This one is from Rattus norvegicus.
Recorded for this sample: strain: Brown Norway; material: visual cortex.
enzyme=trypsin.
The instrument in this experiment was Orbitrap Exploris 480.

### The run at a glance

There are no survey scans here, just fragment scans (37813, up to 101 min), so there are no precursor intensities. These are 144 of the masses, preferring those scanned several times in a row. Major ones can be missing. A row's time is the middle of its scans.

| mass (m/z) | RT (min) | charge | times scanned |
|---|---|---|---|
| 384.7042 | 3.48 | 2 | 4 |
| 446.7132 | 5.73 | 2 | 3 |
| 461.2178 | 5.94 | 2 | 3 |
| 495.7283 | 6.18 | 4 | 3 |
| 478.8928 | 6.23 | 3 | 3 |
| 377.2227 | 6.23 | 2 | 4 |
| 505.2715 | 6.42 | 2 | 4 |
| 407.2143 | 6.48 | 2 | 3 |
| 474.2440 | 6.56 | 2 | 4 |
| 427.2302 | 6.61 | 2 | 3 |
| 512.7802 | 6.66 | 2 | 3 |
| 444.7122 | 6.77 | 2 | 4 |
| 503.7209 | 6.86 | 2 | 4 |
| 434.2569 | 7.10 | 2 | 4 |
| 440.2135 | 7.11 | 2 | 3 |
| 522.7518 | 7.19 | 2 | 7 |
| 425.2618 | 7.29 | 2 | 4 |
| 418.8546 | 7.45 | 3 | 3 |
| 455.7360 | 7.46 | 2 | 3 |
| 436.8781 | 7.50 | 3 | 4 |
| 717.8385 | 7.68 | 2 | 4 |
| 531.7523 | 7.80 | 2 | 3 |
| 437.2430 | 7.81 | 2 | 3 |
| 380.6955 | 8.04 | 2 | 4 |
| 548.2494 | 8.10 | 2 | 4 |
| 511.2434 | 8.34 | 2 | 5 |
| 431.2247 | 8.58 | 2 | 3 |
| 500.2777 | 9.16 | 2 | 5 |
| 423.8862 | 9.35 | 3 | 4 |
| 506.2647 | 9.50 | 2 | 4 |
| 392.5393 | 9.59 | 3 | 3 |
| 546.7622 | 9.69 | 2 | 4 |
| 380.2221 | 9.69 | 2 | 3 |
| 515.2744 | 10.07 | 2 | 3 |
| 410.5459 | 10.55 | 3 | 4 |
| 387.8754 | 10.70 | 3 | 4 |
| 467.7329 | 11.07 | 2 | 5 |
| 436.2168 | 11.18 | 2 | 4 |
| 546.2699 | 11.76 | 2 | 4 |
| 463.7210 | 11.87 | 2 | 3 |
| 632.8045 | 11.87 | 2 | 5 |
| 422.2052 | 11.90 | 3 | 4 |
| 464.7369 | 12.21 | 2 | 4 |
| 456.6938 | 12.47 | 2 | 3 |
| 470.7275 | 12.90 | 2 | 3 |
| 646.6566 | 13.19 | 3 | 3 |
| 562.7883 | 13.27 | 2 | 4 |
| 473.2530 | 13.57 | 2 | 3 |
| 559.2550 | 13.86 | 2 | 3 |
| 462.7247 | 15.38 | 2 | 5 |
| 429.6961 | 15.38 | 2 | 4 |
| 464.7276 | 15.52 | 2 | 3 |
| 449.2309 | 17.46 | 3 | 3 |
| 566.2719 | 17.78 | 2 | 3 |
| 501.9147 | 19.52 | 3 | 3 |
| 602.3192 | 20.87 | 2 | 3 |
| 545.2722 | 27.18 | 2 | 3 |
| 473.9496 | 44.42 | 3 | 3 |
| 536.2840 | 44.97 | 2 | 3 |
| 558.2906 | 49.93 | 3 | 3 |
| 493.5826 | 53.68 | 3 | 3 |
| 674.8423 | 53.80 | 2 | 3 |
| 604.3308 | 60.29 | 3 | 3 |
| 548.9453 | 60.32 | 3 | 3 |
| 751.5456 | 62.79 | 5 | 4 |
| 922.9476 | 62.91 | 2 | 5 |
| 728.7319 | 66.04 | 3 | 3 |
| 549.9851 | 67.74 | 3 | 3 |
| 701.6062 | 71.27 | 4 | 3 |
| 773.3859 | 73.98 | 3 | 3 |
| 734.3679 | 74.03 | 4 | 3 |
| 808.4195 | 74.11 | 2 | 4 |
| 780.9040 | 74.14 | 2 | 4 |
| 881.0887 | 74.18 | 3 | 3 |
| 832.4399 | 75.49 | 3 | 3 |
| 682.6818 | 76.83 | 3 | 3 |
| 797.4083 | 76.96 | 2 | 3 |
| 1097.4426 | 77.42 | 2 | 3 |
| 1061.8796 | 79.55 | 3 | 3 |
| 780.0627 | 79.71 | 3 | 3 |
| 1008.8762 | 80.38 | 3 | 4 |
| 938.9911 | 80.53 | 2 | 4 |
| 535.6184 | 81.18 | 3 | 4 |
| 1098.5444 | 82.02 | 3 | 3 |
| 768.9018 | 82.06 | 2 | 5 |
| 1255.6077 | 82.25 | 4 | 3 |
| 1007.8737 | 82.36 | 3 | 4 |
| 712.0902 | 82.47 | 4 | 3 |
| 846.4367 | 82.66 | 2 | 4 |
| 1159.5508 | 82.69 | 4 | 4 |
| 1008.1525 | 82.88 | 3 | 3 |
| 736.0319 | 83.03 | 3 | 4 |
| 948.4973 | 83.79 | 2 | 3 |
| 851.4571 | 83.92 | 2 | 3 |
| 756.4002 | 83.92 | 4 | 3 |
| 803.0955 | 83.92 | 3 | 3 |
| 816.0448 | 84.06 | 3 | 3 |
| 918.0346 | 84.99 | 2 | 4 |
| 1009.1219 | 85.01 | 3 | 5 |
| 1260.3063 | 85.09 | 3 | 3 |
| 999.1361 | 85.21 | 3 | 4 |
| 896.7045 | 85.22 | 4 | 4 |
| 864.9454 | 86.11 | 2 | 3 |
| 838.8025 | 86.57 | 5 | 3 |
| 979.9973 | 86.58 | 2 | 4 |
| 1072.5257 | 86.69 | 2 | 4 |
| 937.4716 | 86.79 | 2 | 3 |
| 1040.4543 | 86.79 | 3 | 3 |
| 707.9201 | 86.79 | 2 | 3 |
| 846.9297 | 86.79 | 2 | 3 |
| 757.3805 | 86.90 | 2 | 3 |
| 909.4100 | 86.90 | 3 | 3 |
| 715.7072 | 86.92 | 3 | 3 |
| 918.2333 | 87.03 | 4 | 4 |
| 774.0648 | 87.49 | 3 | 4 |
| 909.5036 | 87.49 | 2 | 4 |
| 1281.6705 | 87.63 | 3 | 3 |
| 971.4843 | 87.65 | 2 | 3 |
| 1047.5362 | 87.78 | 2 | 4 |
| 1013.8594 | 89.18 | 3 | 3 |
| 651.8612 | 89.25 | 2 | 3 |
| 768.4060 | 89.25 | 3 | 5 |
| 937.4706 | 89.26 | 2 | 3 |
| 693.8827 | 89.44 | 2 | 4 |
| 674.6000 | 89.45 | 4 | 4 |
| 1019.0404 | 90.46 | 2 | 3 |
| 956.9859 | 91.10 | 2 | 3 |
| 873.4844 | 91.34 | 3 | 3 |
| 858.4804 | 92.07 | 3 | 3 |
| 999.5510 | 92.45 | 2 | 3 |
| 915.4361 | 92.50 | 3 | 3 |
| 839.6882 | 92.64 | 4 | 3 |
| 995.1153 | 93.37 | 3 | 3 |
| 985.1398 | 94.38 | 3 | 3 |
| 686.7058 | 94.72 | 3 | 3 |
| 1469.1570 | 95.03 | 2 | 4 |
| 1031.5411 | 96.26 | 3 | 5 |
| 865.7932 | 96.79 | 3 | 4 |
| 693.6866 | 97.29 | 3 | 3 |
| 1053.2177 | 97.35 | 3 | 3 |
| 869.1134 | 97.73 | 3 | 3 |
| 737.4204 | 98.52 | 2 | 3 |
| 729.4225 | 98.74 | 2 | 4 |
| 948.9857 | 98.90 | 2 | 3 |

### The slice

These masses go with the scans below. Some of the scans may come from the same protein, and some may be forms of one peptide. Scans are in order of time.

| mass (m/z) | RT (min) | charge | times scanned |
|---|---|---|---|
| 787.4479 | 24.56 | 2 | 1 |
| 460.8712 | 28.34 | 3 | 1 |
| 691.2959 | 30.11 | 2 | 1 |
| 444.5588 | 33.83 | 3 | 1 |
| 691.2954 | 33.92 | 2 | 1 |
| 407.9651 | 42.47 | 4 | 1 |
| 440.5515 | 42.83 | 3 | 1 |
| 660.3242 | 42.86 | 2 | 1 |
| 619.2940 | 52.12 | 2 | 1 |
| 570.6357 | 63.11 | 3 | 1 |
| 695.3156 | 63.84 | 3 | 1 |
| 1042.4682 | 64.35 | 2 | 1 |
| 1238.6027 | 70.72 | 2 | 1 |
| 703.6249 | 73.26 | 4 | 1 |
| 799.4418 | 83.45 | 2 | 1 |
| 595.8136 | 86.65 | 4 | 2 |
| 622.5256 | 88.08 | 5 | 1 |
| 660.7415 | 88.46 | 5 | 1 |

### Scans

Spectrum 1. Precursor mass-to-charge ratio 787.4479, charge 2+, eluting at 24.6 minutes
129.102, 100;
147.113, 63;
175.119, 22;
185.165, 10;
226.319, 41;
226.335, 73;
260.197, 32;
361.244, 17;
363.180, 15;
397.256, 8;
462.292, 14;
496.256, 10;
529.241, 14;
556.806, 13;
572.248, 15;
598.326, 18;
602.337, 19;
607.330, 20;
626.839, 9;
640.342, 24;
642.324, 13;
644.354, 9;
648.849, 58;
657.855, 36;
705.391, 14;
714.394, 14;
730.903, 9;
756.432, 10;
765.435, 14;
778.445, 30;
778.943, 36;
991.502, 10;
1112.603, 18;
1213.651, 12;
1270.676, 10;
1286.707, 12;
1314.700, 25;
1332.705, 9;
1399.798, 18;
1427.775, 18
Candidate: IKELRENTQTTIK
Confidence: 99%
Runners-up: none
From: Heterogeneous nuclear ribonucleoprotein K (Hnrnpk, P61980)
Peaks accounted for:
129.102 y1-H2O
147.113 y1
648.849 b11-H2O++
778.943 precursor-H2O++ isotope
657.855 b11++
260.197 y2
778.445 precursor-H2O++
1314.700 b11
607.330 b10++
602.337 y10++
598.326 b10-H2O++
1427.775 b12
1112.603 b9
361.244 y3
462.292 y4
705.391 b12-H2O++
714.394 b12++
556.806 b9++
1213.651 b10
1286.707 a11
1332.705 y11
730.903 y12++

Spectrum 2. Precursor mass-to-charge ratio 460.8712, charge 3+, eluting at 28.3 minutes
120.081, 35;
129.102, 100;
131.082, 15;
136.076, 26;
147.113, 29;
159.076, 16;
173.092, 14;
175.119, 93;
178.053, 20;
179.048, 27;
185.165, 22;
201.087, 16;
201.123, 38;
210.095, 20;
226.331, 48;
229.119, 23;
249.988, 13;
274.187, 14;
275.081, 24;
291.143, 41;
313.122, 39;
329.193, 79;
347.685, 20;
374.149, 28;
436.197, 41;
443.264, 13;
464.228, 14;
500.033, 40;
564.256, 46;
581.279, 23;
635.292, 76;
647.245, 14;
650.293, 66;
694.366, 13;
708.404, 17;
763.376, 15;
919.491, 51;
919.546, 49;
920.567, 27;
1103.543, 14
Candidate: C(cam)NVSEGVAQC(cam)TR
Confidence: 99%
Runners-up: none
From: Triosephosphate isomerase (Tpi1, P48500)
Peaks accounted for:
175.119 y1
635.292 y5
564.256 y4
436.197 y3
374.149 b3
275.081 b2
647.245 b6

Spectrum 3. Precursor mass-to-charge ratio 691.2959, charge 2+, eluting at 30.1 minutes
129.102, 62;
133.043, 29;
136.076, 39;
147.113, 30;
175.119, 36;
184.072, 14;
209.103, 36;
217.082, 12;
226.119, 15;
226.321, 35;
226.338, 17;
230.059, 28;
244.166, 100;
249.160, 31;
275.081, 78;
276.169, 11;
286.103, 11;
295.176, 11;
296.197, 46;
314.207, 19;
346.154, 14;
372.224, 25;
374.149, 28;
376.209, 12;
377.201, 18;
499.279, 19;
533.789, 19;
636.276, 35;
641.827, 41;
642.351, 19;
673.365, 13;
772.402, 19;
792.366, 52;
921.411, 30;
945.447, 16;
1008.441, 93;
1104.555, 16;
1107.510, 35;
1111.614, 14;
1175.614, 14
Against scan 2, this peptide measures about 0.99 Da heavier. Recurring here: that scan's b2, b3 and y1. Moved by the same mass: scan 2's y5 to 636.276.
Candidate: C(cam)NVSEGVAQ(deam)C(cam)TR
Confidence: 95%
Runners-up: none
From: Triosephosphate isomerase (Tpi1, P48500)
Peaks accounted for:
1008.441 y9
275.081 b2
792.366 y7
175.119 y1
636.276 y5
1107.510 y10
921.411 y8
133.043 a1
374.149 b3
346.154 a3
276.169 y2

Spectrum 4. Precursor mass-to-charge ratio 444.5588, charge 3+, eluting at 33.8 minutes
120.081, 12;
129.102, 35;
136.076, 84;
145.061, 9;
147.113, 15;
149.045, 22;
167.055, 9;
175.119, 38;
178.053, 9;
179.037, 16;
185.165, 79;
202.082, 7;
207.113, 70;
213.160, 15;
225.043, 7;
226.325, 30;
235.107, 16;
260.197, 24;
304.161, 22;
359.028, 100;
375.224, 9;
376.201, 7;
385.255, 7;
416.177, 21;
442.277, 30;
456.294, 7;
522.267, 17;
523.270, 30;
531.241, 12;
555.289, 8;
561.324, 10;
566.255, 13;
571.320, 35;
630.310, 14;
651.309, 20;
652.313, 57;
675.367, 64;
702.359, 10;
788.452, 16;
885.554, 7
Candidate: SGKEEVMEGPLR
Confidence: 99%
Runners-up: none
From: Intercellular adhesion molecule 5 (Icam5, D4A435)
Peaks accounted for:
175.119 y1
571.320 y5
442.277 y4
630.310 b6
531.241 b5
702.359 y6
145.061 b2
385.255 y3
Likely also present: VINSVDIK [z=2] - y1 147.113, b2 213.160, y2 260.197, y3 375.224, y5 561.324, y6 675.367, y7 788.452

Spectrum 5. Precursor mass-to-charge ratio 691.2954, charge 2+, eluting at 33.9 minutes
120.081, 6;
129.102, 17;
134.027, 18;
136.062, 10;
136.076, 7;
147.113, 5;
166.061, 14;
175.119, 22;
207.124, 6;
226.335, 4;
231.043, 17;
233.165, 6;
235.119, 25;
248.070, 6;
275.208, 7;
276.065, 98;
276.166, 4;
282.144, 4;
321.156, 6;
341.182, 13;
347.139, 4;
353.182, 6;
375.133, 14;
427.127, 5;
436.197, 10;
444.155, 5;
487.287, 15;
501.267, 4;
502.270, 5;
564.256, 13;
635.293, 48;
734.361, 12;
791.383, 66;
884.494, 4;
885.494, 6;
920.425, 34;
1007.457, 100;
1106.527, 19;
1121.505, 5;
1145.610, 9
Relative to scan 2, this peptide measures about 0.98 Da heavier. Recurring here: scan 2's y1, y3, y4 and y5. Shifted by that mass: scan 2's b2 to 276.065, b3 to 375.133.
Candidate: C(cam)N(deam)VSEGVAQC(cam)TR
Confidence: 99%
Runners-up: none
From: Triosephosphate isomerase (Tpi1, P48500)
Peaks accounted for:
1007.457 y9
276.065 b2
791.383 y7
635.293 y5
920.425 y8
175.119 y1
1106.527 y10
375.133 b3
564.256 y4
734.361 y6
436.197 y3
248.070 a2
444.155 b4-H2O
347.139 a3
276.166 y2

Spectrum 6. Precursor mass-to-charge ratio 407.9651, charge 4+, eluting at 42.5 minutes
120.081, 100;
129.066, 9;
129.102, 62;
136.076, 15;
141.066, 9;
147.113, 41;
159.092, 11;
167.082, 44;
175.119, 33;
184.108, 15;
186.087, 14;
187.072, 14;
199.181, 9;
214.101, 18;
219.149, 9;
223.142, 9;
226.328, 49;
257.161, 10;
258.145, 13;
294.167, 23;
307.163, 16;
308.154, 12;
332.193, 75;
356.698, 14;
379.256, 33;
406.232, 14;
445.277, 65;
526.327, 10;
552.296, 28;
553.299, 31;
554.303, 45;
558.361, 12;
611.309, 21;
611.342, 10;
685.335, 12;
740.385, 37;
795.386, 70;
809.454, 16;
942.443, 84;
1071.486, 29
Candidate: RHIFGESDELIGQK
Confidence: 99%
Runners-up: none
From: Triosephosphate isomerase (Tpi1, P48500)
Peaks accounted for:
120.081 Imm-F
942.443 b8
332.193 y3
445.277 y4
129.102 y1-H2O
147.113 y1
740.385 b6
379.256 a3
1071.486 b9
294.167 b2
186.087 internal GQ
187.072 internal GE
258.145 y2-NH3
558.361 y5
611.342 b5
257.161 y2-H2O
223.142 y4++

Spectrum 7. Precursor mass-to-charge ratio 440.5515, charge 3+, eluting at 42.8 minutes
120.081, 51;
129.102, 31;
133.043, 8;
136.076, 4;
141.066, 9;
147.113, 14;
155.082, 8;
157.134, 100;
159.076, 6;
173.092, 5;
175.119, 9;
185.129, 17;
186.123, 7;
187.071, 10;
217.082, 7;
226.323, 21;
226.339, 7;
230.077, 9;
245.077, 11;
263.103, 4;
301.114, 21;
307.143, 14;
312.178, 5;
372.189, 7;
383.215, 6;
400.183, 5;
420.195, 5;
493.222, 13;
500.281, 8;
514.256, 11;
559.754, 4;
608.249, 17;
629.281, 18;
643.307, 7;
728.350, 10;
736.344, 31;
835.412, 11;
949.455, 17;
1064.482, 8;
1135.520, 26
Candidate: AIADNVKDWC(cam)K
Confidence: 99%
Runners-up: none
From: Triosephosphate isomerase (Tpi1, P48500)
Peaks accounted for:
157.134 a2
736.344 y5
129.102 y1-H2O
1135.520 y9
301.114 internal ADN
608.249 y4
185.129 b2
949.455 y7
147.113 y1
307.143 y2
493.222 y3
835.412 y6
187.071 internal AD
230.077 internal DN
133.043 Imm-C(cam)
1064.482 y8
159.076 internal AD-CO
400.183 internal ADNV
559.754 y9-NH3++
Likely also present: EAFDEVDMAHR [z=3] - y1 175.119, y2 312.178, y3 383.215, y4 514.256, y5 629.281, y6 728.350

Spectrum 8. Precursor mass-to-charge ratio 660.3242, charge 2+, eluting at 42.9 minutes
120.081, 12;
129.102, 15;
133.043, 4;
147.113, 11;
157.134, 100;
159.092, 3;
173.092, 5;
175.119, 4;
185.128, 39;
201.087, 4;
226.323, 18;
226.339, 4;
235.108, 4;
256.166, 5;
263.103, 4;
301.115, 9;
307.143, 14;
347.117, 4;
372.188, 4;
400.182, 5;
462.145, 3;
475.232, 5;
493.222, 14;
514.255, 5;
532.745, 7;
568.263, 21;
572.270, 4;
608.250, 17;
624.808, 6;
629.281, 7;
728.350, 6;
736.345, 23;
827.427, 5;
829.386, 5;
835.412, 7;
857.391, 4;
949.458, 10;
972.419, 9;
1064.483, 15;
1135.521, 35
Same neutral mass as scan 7, in a different charge state and at about the same time. Shared peaks include that scan's y2, y3, y4, y5, y6, y7, y8 and y9.
Candidate: AIADNVKDWC(cam)K
Confidence: 99%
Runners-up: none
From: Triosephosphate isomerase (Tpi1, P48500)
Peaks accounted for:
157.134 a2
185.128 b2
1135.521 y9
736.345 y5
568.263 y9++
608.250 y4
1064.483 y8
129.102 y1-H2O
307.143 y2
493.222 y3
147.113 y1
949.458 y7
301.115 internal ADN
532.745 y8++
835.412 y6
624.808 y10++
256.166 b3
475.232 y7++
827.427 b8
400.182 internal ADNV
347.117 internal WC(cam)
133.043 Imm-C(cam)
462.145 internal DWC(cam)
159.092 Imm-W
Likely also present: EAFDEVDMAHR [z=2] - y1 175.119, b2 201.087, y4 514.255, y5 629.281, y6 728.350, y7 857.391, y8 972.419

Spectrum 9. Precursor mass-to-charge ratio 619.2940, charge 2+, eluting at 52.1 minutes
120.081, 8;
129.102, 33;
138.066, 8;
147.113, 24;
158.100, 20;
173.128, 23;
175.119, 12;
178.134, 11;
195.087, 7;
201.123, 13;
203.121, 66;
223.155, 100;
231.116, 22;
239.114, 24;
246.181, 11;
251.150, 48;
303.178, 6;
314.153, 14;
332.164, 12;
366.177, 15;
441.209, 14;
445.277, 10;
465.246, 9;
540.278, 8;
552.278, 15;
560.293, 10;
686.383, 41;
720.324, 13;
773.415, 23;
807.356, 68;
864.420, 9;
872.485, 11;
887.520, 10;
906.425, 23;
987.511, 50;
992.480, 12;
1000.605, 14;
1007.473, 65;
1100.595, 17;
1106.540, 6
Candidate: MVTVSC(cam)WAGAR
Confidence: 99%
Runners-up: none
From: Intercellular adhesion molecule 5 (Icam5, D4A435)
Peaks accounted for:
807.356 y7
203.121 a2
1007.473 y9
906.425 y8
231.116 b2
314.153 b3-H2O
720.324 y6
175.119 y1
332.164 b3
560.293 y5
303.178 y3
1106.540 y10

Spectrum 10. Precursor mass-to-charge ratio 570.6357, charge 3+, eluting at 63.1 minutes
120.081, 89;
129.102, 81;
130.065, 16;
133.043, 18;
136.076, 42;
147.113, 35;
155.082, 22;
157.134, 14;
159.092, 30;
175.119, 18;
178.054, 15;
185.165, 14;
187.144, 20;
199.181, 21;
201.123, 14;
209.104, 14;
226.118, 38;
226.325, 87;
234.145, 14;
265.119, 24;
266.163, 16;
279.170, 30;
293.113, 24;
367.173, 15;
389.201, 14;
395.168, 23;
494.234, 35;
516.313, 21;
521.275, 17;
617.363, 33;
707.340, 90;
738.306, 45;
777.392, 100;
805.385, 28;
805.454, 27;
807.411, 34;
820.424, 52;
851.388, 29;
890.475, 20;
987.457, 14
Candidate: KKC(triox)LGELIC(cam)TLNAAK
Confidence: 80%
Runners-up: none
From: Triosephosphate isomerase (Tpi1, P48500), if the peptide is right
Peaks accounted for:
777.392 y7
707.340 b6
129.102 b2++
820.424 b7
147.113 y1
617.363 y6
516.313 y5
890.475 y8
133.043 Imm-C(cam)
521.275 b4
201.123 y2-NH3
389.201 y7++

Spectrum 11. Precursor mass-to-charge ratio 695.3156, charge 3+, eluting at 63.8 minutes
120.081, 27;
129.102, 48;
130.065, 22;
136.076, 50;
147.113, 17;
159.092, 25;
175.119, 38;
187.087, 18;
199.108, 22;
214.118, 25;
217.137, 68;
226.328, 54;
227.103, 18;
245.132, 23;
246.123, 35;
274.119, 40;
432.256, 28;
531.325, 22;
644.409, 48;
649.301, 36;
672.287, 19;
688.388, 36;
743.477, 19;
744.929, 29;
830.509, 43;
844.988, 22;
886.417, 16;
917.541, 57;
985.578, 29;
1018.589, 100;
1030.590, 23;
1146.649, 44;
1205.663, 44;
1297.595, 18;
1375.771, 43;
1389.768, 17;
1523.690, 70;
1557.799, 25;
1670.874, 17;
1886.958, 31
Candidate: SWTWPEGPEQTLHC(cam)EAR
Confidence: 90%
Runners-up: none
From: Intercellular adhesion molecule 5 (Icam5, D4A435)
Peaks accounted for:
1523.690 y13
274.119 b2
175.119 y1
649.301 y11++
246.123 a2
159.092 Imm-W
672.287 y5
1297.595 y11
886.417 y7
Likely also present: MLQTSSVLVSGLR [z=2] - b2 245.132, y4 432.256, y5 531.325, y6 644.409, y7 743.477, y8 830.509, y9 917.541, y10 1018.589, y11 1146.649

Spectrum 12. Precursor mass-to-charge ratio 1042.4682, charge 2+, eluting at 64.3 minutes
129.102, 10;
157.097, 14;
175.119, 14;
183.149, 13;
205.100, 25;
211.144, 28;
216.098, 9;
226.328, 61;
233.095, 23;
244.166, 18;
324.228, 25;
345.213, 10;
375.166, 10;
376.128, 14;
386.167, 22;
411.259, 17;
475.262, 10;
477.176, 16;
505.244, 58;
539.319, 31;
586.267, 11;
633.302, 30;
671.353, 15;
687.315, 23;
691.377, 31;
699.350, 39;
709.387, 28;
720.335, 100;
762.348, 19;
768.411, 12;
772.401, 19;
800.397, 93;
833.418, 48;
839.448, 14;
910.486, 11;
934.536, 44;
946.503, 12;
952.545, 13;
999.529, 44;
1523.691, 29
Candidate: SWTWPEGPEQTLHC(cam)EAR
Confidence: 60%
Runners-up: none
From: Intercellular adhesion molecule 5 (Icam5, D4A435), if the peptide is right
Peaks accounted for:
1523.691 y13
762.348 y13++
175.119 y1
375.166 b3

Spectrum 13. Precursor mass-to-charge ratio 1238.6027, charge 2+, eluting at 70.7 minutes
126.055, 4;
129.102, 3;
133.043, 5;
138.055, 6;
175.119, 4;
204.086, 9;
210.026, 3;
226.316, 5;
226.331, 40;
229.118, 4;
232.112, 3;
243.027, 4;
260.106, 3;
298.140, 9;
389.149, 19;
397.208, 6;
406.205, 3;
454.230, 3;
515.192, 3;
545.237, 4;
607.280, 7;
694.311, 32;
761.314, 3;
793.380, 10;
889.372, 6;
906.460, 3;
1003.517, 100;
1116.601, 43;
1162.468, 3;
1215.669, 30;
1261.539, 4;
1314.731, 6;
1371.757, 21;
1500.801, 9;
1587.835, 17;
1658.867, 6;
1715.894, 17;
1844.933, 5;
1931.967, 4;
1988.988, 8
Candidate: VEC(cam)VGSEGASEGVVLPLVSSNSGSR
Confidence: 99%
Runners-up: none
From: Intercellular adhesion molecule 5 (Icam5, D4A435)
Peaks accounted for:
1003.517 y10
1116.601 y11
694.311 y7
1215.669 y12
1371.757 y14
389.149 b3
1715.894 y18
1587.835 y16
793.380 y8
1500.801 y15
1988.988 y21
607.280 y6
889.372 b9
1314.731 y13
1658.867 y17
133.043 Imm-C(cam)
1844.933 y19
229.118 b2
1261.539 b13
175.119 y1
1931.967 y20
545.237 b5
232.112 internal C(cam)V-CO
761.314 b7
260.106 internal C(cam)V
406.205 y4
906.460 y9
1162.468 b12

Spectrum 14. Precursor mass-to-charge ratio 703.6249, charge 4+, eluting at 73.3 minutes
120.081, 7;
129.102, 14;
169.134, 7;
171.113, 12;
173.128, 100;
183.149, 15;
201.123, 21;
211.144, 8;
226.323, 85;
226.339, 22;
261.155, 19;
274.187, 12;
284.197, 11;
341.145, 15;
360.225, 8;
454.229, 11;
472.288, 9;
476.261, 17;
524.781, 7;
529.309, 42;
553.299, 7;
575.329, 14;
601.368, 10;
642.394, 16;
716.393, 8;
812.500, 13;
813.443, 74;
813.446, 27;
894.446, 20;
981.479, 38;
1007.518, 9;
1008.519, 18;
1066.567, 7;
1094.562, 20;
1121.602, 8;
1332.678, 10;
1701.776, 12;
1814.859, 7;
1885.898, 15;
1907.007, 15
Candidate: GNPEPSVHC(cam)ARPDGGAVLALGLLGPVTR at M+1
Confidence: 90%
Runners-up: none
From: Intercellular adhesion molecule 5 (Icam5, D4A435)
Peaks accounted for:
529.309 y5
642.394 y6
1885.898 b19
812.500 y8
1701.776 b17
472.288 y4
1814.859 b18

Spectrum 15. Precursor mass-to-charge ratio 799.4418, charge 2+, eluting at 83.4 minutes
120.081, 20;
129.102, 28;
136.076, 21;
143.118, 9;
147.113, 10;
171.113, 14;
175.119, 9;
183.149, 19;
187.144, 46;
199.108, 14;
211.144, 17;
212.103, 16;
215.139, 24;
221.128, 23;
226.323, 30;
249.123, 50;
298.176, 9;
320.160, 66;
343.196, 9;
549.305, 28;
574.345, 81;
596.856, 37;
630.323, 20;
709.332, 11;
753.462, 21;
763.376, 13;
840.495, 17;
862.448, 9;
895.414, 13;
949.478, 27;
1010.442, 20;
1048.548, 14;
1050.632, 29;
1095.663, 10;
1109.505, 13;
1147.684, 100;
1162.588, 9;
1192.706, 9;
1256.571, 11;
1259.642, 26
Candidate: TFAMPPLSPSLIAPR
Confidence: 99%
Runners-up: none
From: Intercellular adhesion molecule 5 (Icam5, D4A435)
Peaks accounted for:
1147.684 y11
574.345 y11++
320.160 b3
249.123 b2
1050.632 y10
221.128 a2
753.462 y7
120.081 Imm-F
183.149 internal PL-CO
840.495 y8
211.144 internal PL
175.119 y1
298.176 internal PLS

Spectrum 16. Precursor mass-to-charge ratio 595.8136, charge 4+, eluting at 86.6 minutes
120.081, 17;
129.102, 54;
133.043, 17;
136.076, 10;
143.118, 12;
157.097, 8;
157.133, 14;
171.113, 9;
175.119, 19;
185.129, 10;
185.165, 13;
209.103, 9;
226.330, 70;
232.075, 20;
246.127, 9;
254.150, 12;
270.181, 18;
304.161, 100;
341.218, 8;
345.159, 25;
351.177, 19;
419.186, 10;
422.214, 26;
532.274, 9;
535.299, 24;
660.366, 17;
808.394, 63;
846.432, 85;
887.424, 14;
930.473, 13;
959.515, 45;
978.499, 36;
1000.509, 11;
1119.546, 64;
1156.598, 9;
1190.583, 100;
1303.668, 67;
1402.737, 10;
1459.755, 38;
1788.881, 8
Candidate: VNHALSEGLGVIAC(cam)IGEKLDER
Confidence: 99%
Runners-up: none
From: Triosephosphate isomerase (Tpi1, P48500)
Peaks accounted for:
1190.583 y10
304.161 y2
846.432 y7
1303.668 y11
1119.546 y9
808.394 b8
129.102 internal GV-CO
959.515 y8
1459.755 y13
978.499 b10
422.214 b4
345.159 internal IAC(cam)
535.299 b5
232.075 internal AC(cam)
175.119 y1
351.177 b3
270.181 internal LGV
660.366 y5
133.043 Imm-C(cam)
157.133 internal AL-CO
143.118 internal GL-CO
1402.737 y12
185.129 internal AL
419.186 y3
171.113 internal GL
532.274 y4
209.103 internal HA
157.097 internal GV
341.218 internal GVIA

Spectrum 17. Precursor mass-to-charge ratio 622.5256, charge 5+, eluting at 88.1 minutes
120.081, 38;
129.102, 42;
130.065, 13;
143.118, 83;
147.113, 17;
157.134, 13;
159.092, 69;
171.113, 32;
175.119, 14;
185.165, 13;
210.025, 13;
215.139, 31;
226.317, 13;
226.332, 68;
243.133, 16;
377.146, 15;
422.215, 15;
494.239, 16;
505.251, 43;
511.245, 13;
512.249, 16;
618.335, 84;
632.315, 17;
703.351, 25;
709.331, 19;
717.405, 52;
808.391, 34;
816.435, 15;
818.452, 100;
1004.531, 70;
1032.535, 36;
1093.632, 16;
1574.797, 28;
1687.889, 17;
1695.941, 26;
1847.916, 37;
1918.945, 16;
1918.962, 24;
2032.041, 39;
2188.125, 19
Compared with scan 16, the neutral mass is about 728.37 Da heavier. Shared peaks include scan 16's b4 and b8. Moved by the same mass: that scan's y2 to 1032.535 (y9 here), y7 to 1574.797 (y14 here), y8 to 1687.889 (y15 here), y9 to 1847.916 (y16 here), y10 to 1918.962 (y17 here).
Candidate: VNHALSEGLGVIAC(cam)IGEKLDEREAGITEK
Confidence: 90%
Runners-up: none
From: Triosephosphate isomerase (Tpi1, P48500)
Peaks accounted for:
129.102 y1-H2O
2032.041 y18
1847.916 y16
1032.535 y9
808.391 b8
1574.797 y14
1918.962 y17
2188.125 y20
147.113 y1
1687.889 y15
422.215 b4

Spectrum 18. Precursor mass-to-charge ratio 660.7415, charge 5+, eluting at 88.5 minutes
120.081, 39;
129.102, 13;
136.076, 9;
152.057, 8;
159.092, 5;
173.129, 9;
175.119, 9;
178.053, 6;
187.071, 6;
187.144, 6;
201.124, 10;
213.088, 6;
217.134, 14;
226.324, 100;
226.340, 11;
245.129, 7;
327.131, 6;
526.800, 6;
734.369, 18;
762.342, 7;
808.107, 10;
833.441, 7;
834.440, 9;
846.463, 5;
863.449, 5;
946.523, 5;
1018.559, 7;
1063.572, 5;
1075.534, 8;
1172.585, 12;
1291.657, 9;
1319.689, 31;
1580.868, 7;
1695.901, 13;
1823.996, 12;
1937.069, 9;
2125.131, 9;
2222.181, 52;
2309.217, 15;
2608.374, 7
Candidate: VTN(deam)GAFTGEISPGMIKDLGATWVVLGHSERR
Confidence: 80%
Runners-up: none
From: Triosephosphate isomerase (Tpi1, P48500), if the peptide is right
Peaks accounted for:
2222.181 y20
120.081 Imm-F
2309.217 y21
1695.901 y15
1823.996 y16
201.124 b2
808.107 y22+++
173.129 a2
1937.069 y17
2125.131 y19
175.119 y1
2608.374 y24
1580.868 y14
187.071 internal GE
526.800 y9++
159.092 Imm-W

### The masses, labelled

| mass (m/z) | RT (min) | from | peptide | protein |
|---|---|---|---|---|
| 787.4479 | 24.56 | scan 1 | IKELRENTQTTIK | Hnrnpk |
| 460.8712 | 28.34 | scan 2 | C(cam)NVSEGVAQC(cam)TR | Tpi1 |
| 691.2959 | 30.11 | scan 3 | C(cam)NVSEGVAQ(deam)C(cam)TR | Tpi1 |
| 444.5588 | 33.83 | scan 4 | SGKEEVMEGPLR | Icam5 |
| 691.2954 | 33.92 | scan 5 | C(cam)N(deam)VSEGVAQC(cam)TR | Tpi1 |
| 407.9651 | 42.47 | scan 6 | RHIFGESDELIGQK | Tpi1 |
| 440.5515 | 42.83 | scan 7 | AIADNVKDWC(cam)K | Tpi1 |
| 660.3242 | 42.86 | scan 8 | AIADNVKDWC(cam)K | Tpi1 |
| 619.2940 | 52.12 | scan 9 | MVTVSC(cam)WAGAR | Icam5 |
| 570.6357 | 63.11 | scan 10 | KKC(triox)LGELIC(cam)TLNAAK (uncertain) | Tpi1, if the peptide is right |
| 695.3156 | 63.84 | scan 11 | SWTWPEGPEQTLHC(cam)EAR | Icam5 |
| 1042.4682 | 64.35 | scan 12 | SWTWPEGPEQTLHC(cam)EAR (uncertain) | Icam5, if the peptide is right |
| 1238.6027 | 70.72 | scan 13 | VEC(cam)VGSEGASEGVVLPLVSSNSGSR | Icam5 |
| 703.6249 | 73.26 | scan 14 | GNPEPSVHC(cam)ARPDGGAVLALGLLGPVTR at M+1 | Icam5 |
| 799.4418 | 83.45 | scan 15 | TFAMPPLSPSLIAPR | Icam5 |
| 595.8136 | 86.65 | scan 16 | VNHALSEGLGVIAC(cam)IGEKLDER | Tpi1 |
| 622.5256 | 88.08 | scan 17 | VNHALSEGLGVIAC(cam)IGEKLDEREAGITEK | Tpi1 |
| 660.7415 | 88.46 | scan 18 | VTN(deam)GAFTGEISPGMIKDLGATWVVLGHSERR (uncertain) | Tpi1, if the peptide is right |

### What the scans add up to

- Scans 2, 3, 5, 6, 7, 8, 16 and 17: 5 peptides of Triosephosphate isomerase (Tpi1, P48500). These scans cover residues 100-142, 150-160 and 195-206 of its 249 residues. Scans 10 and 18 may belong here too.
- Scans 4, 9, 11, 13, 14 and 15: 6 peptides of Intercellular adhesion molecule 5 (Icam5, D4A435). These scans cover residues 223-237, 339-349, 418-462, 529-540 and 605-629 of its 917 residues. Scan 12 may belong here too.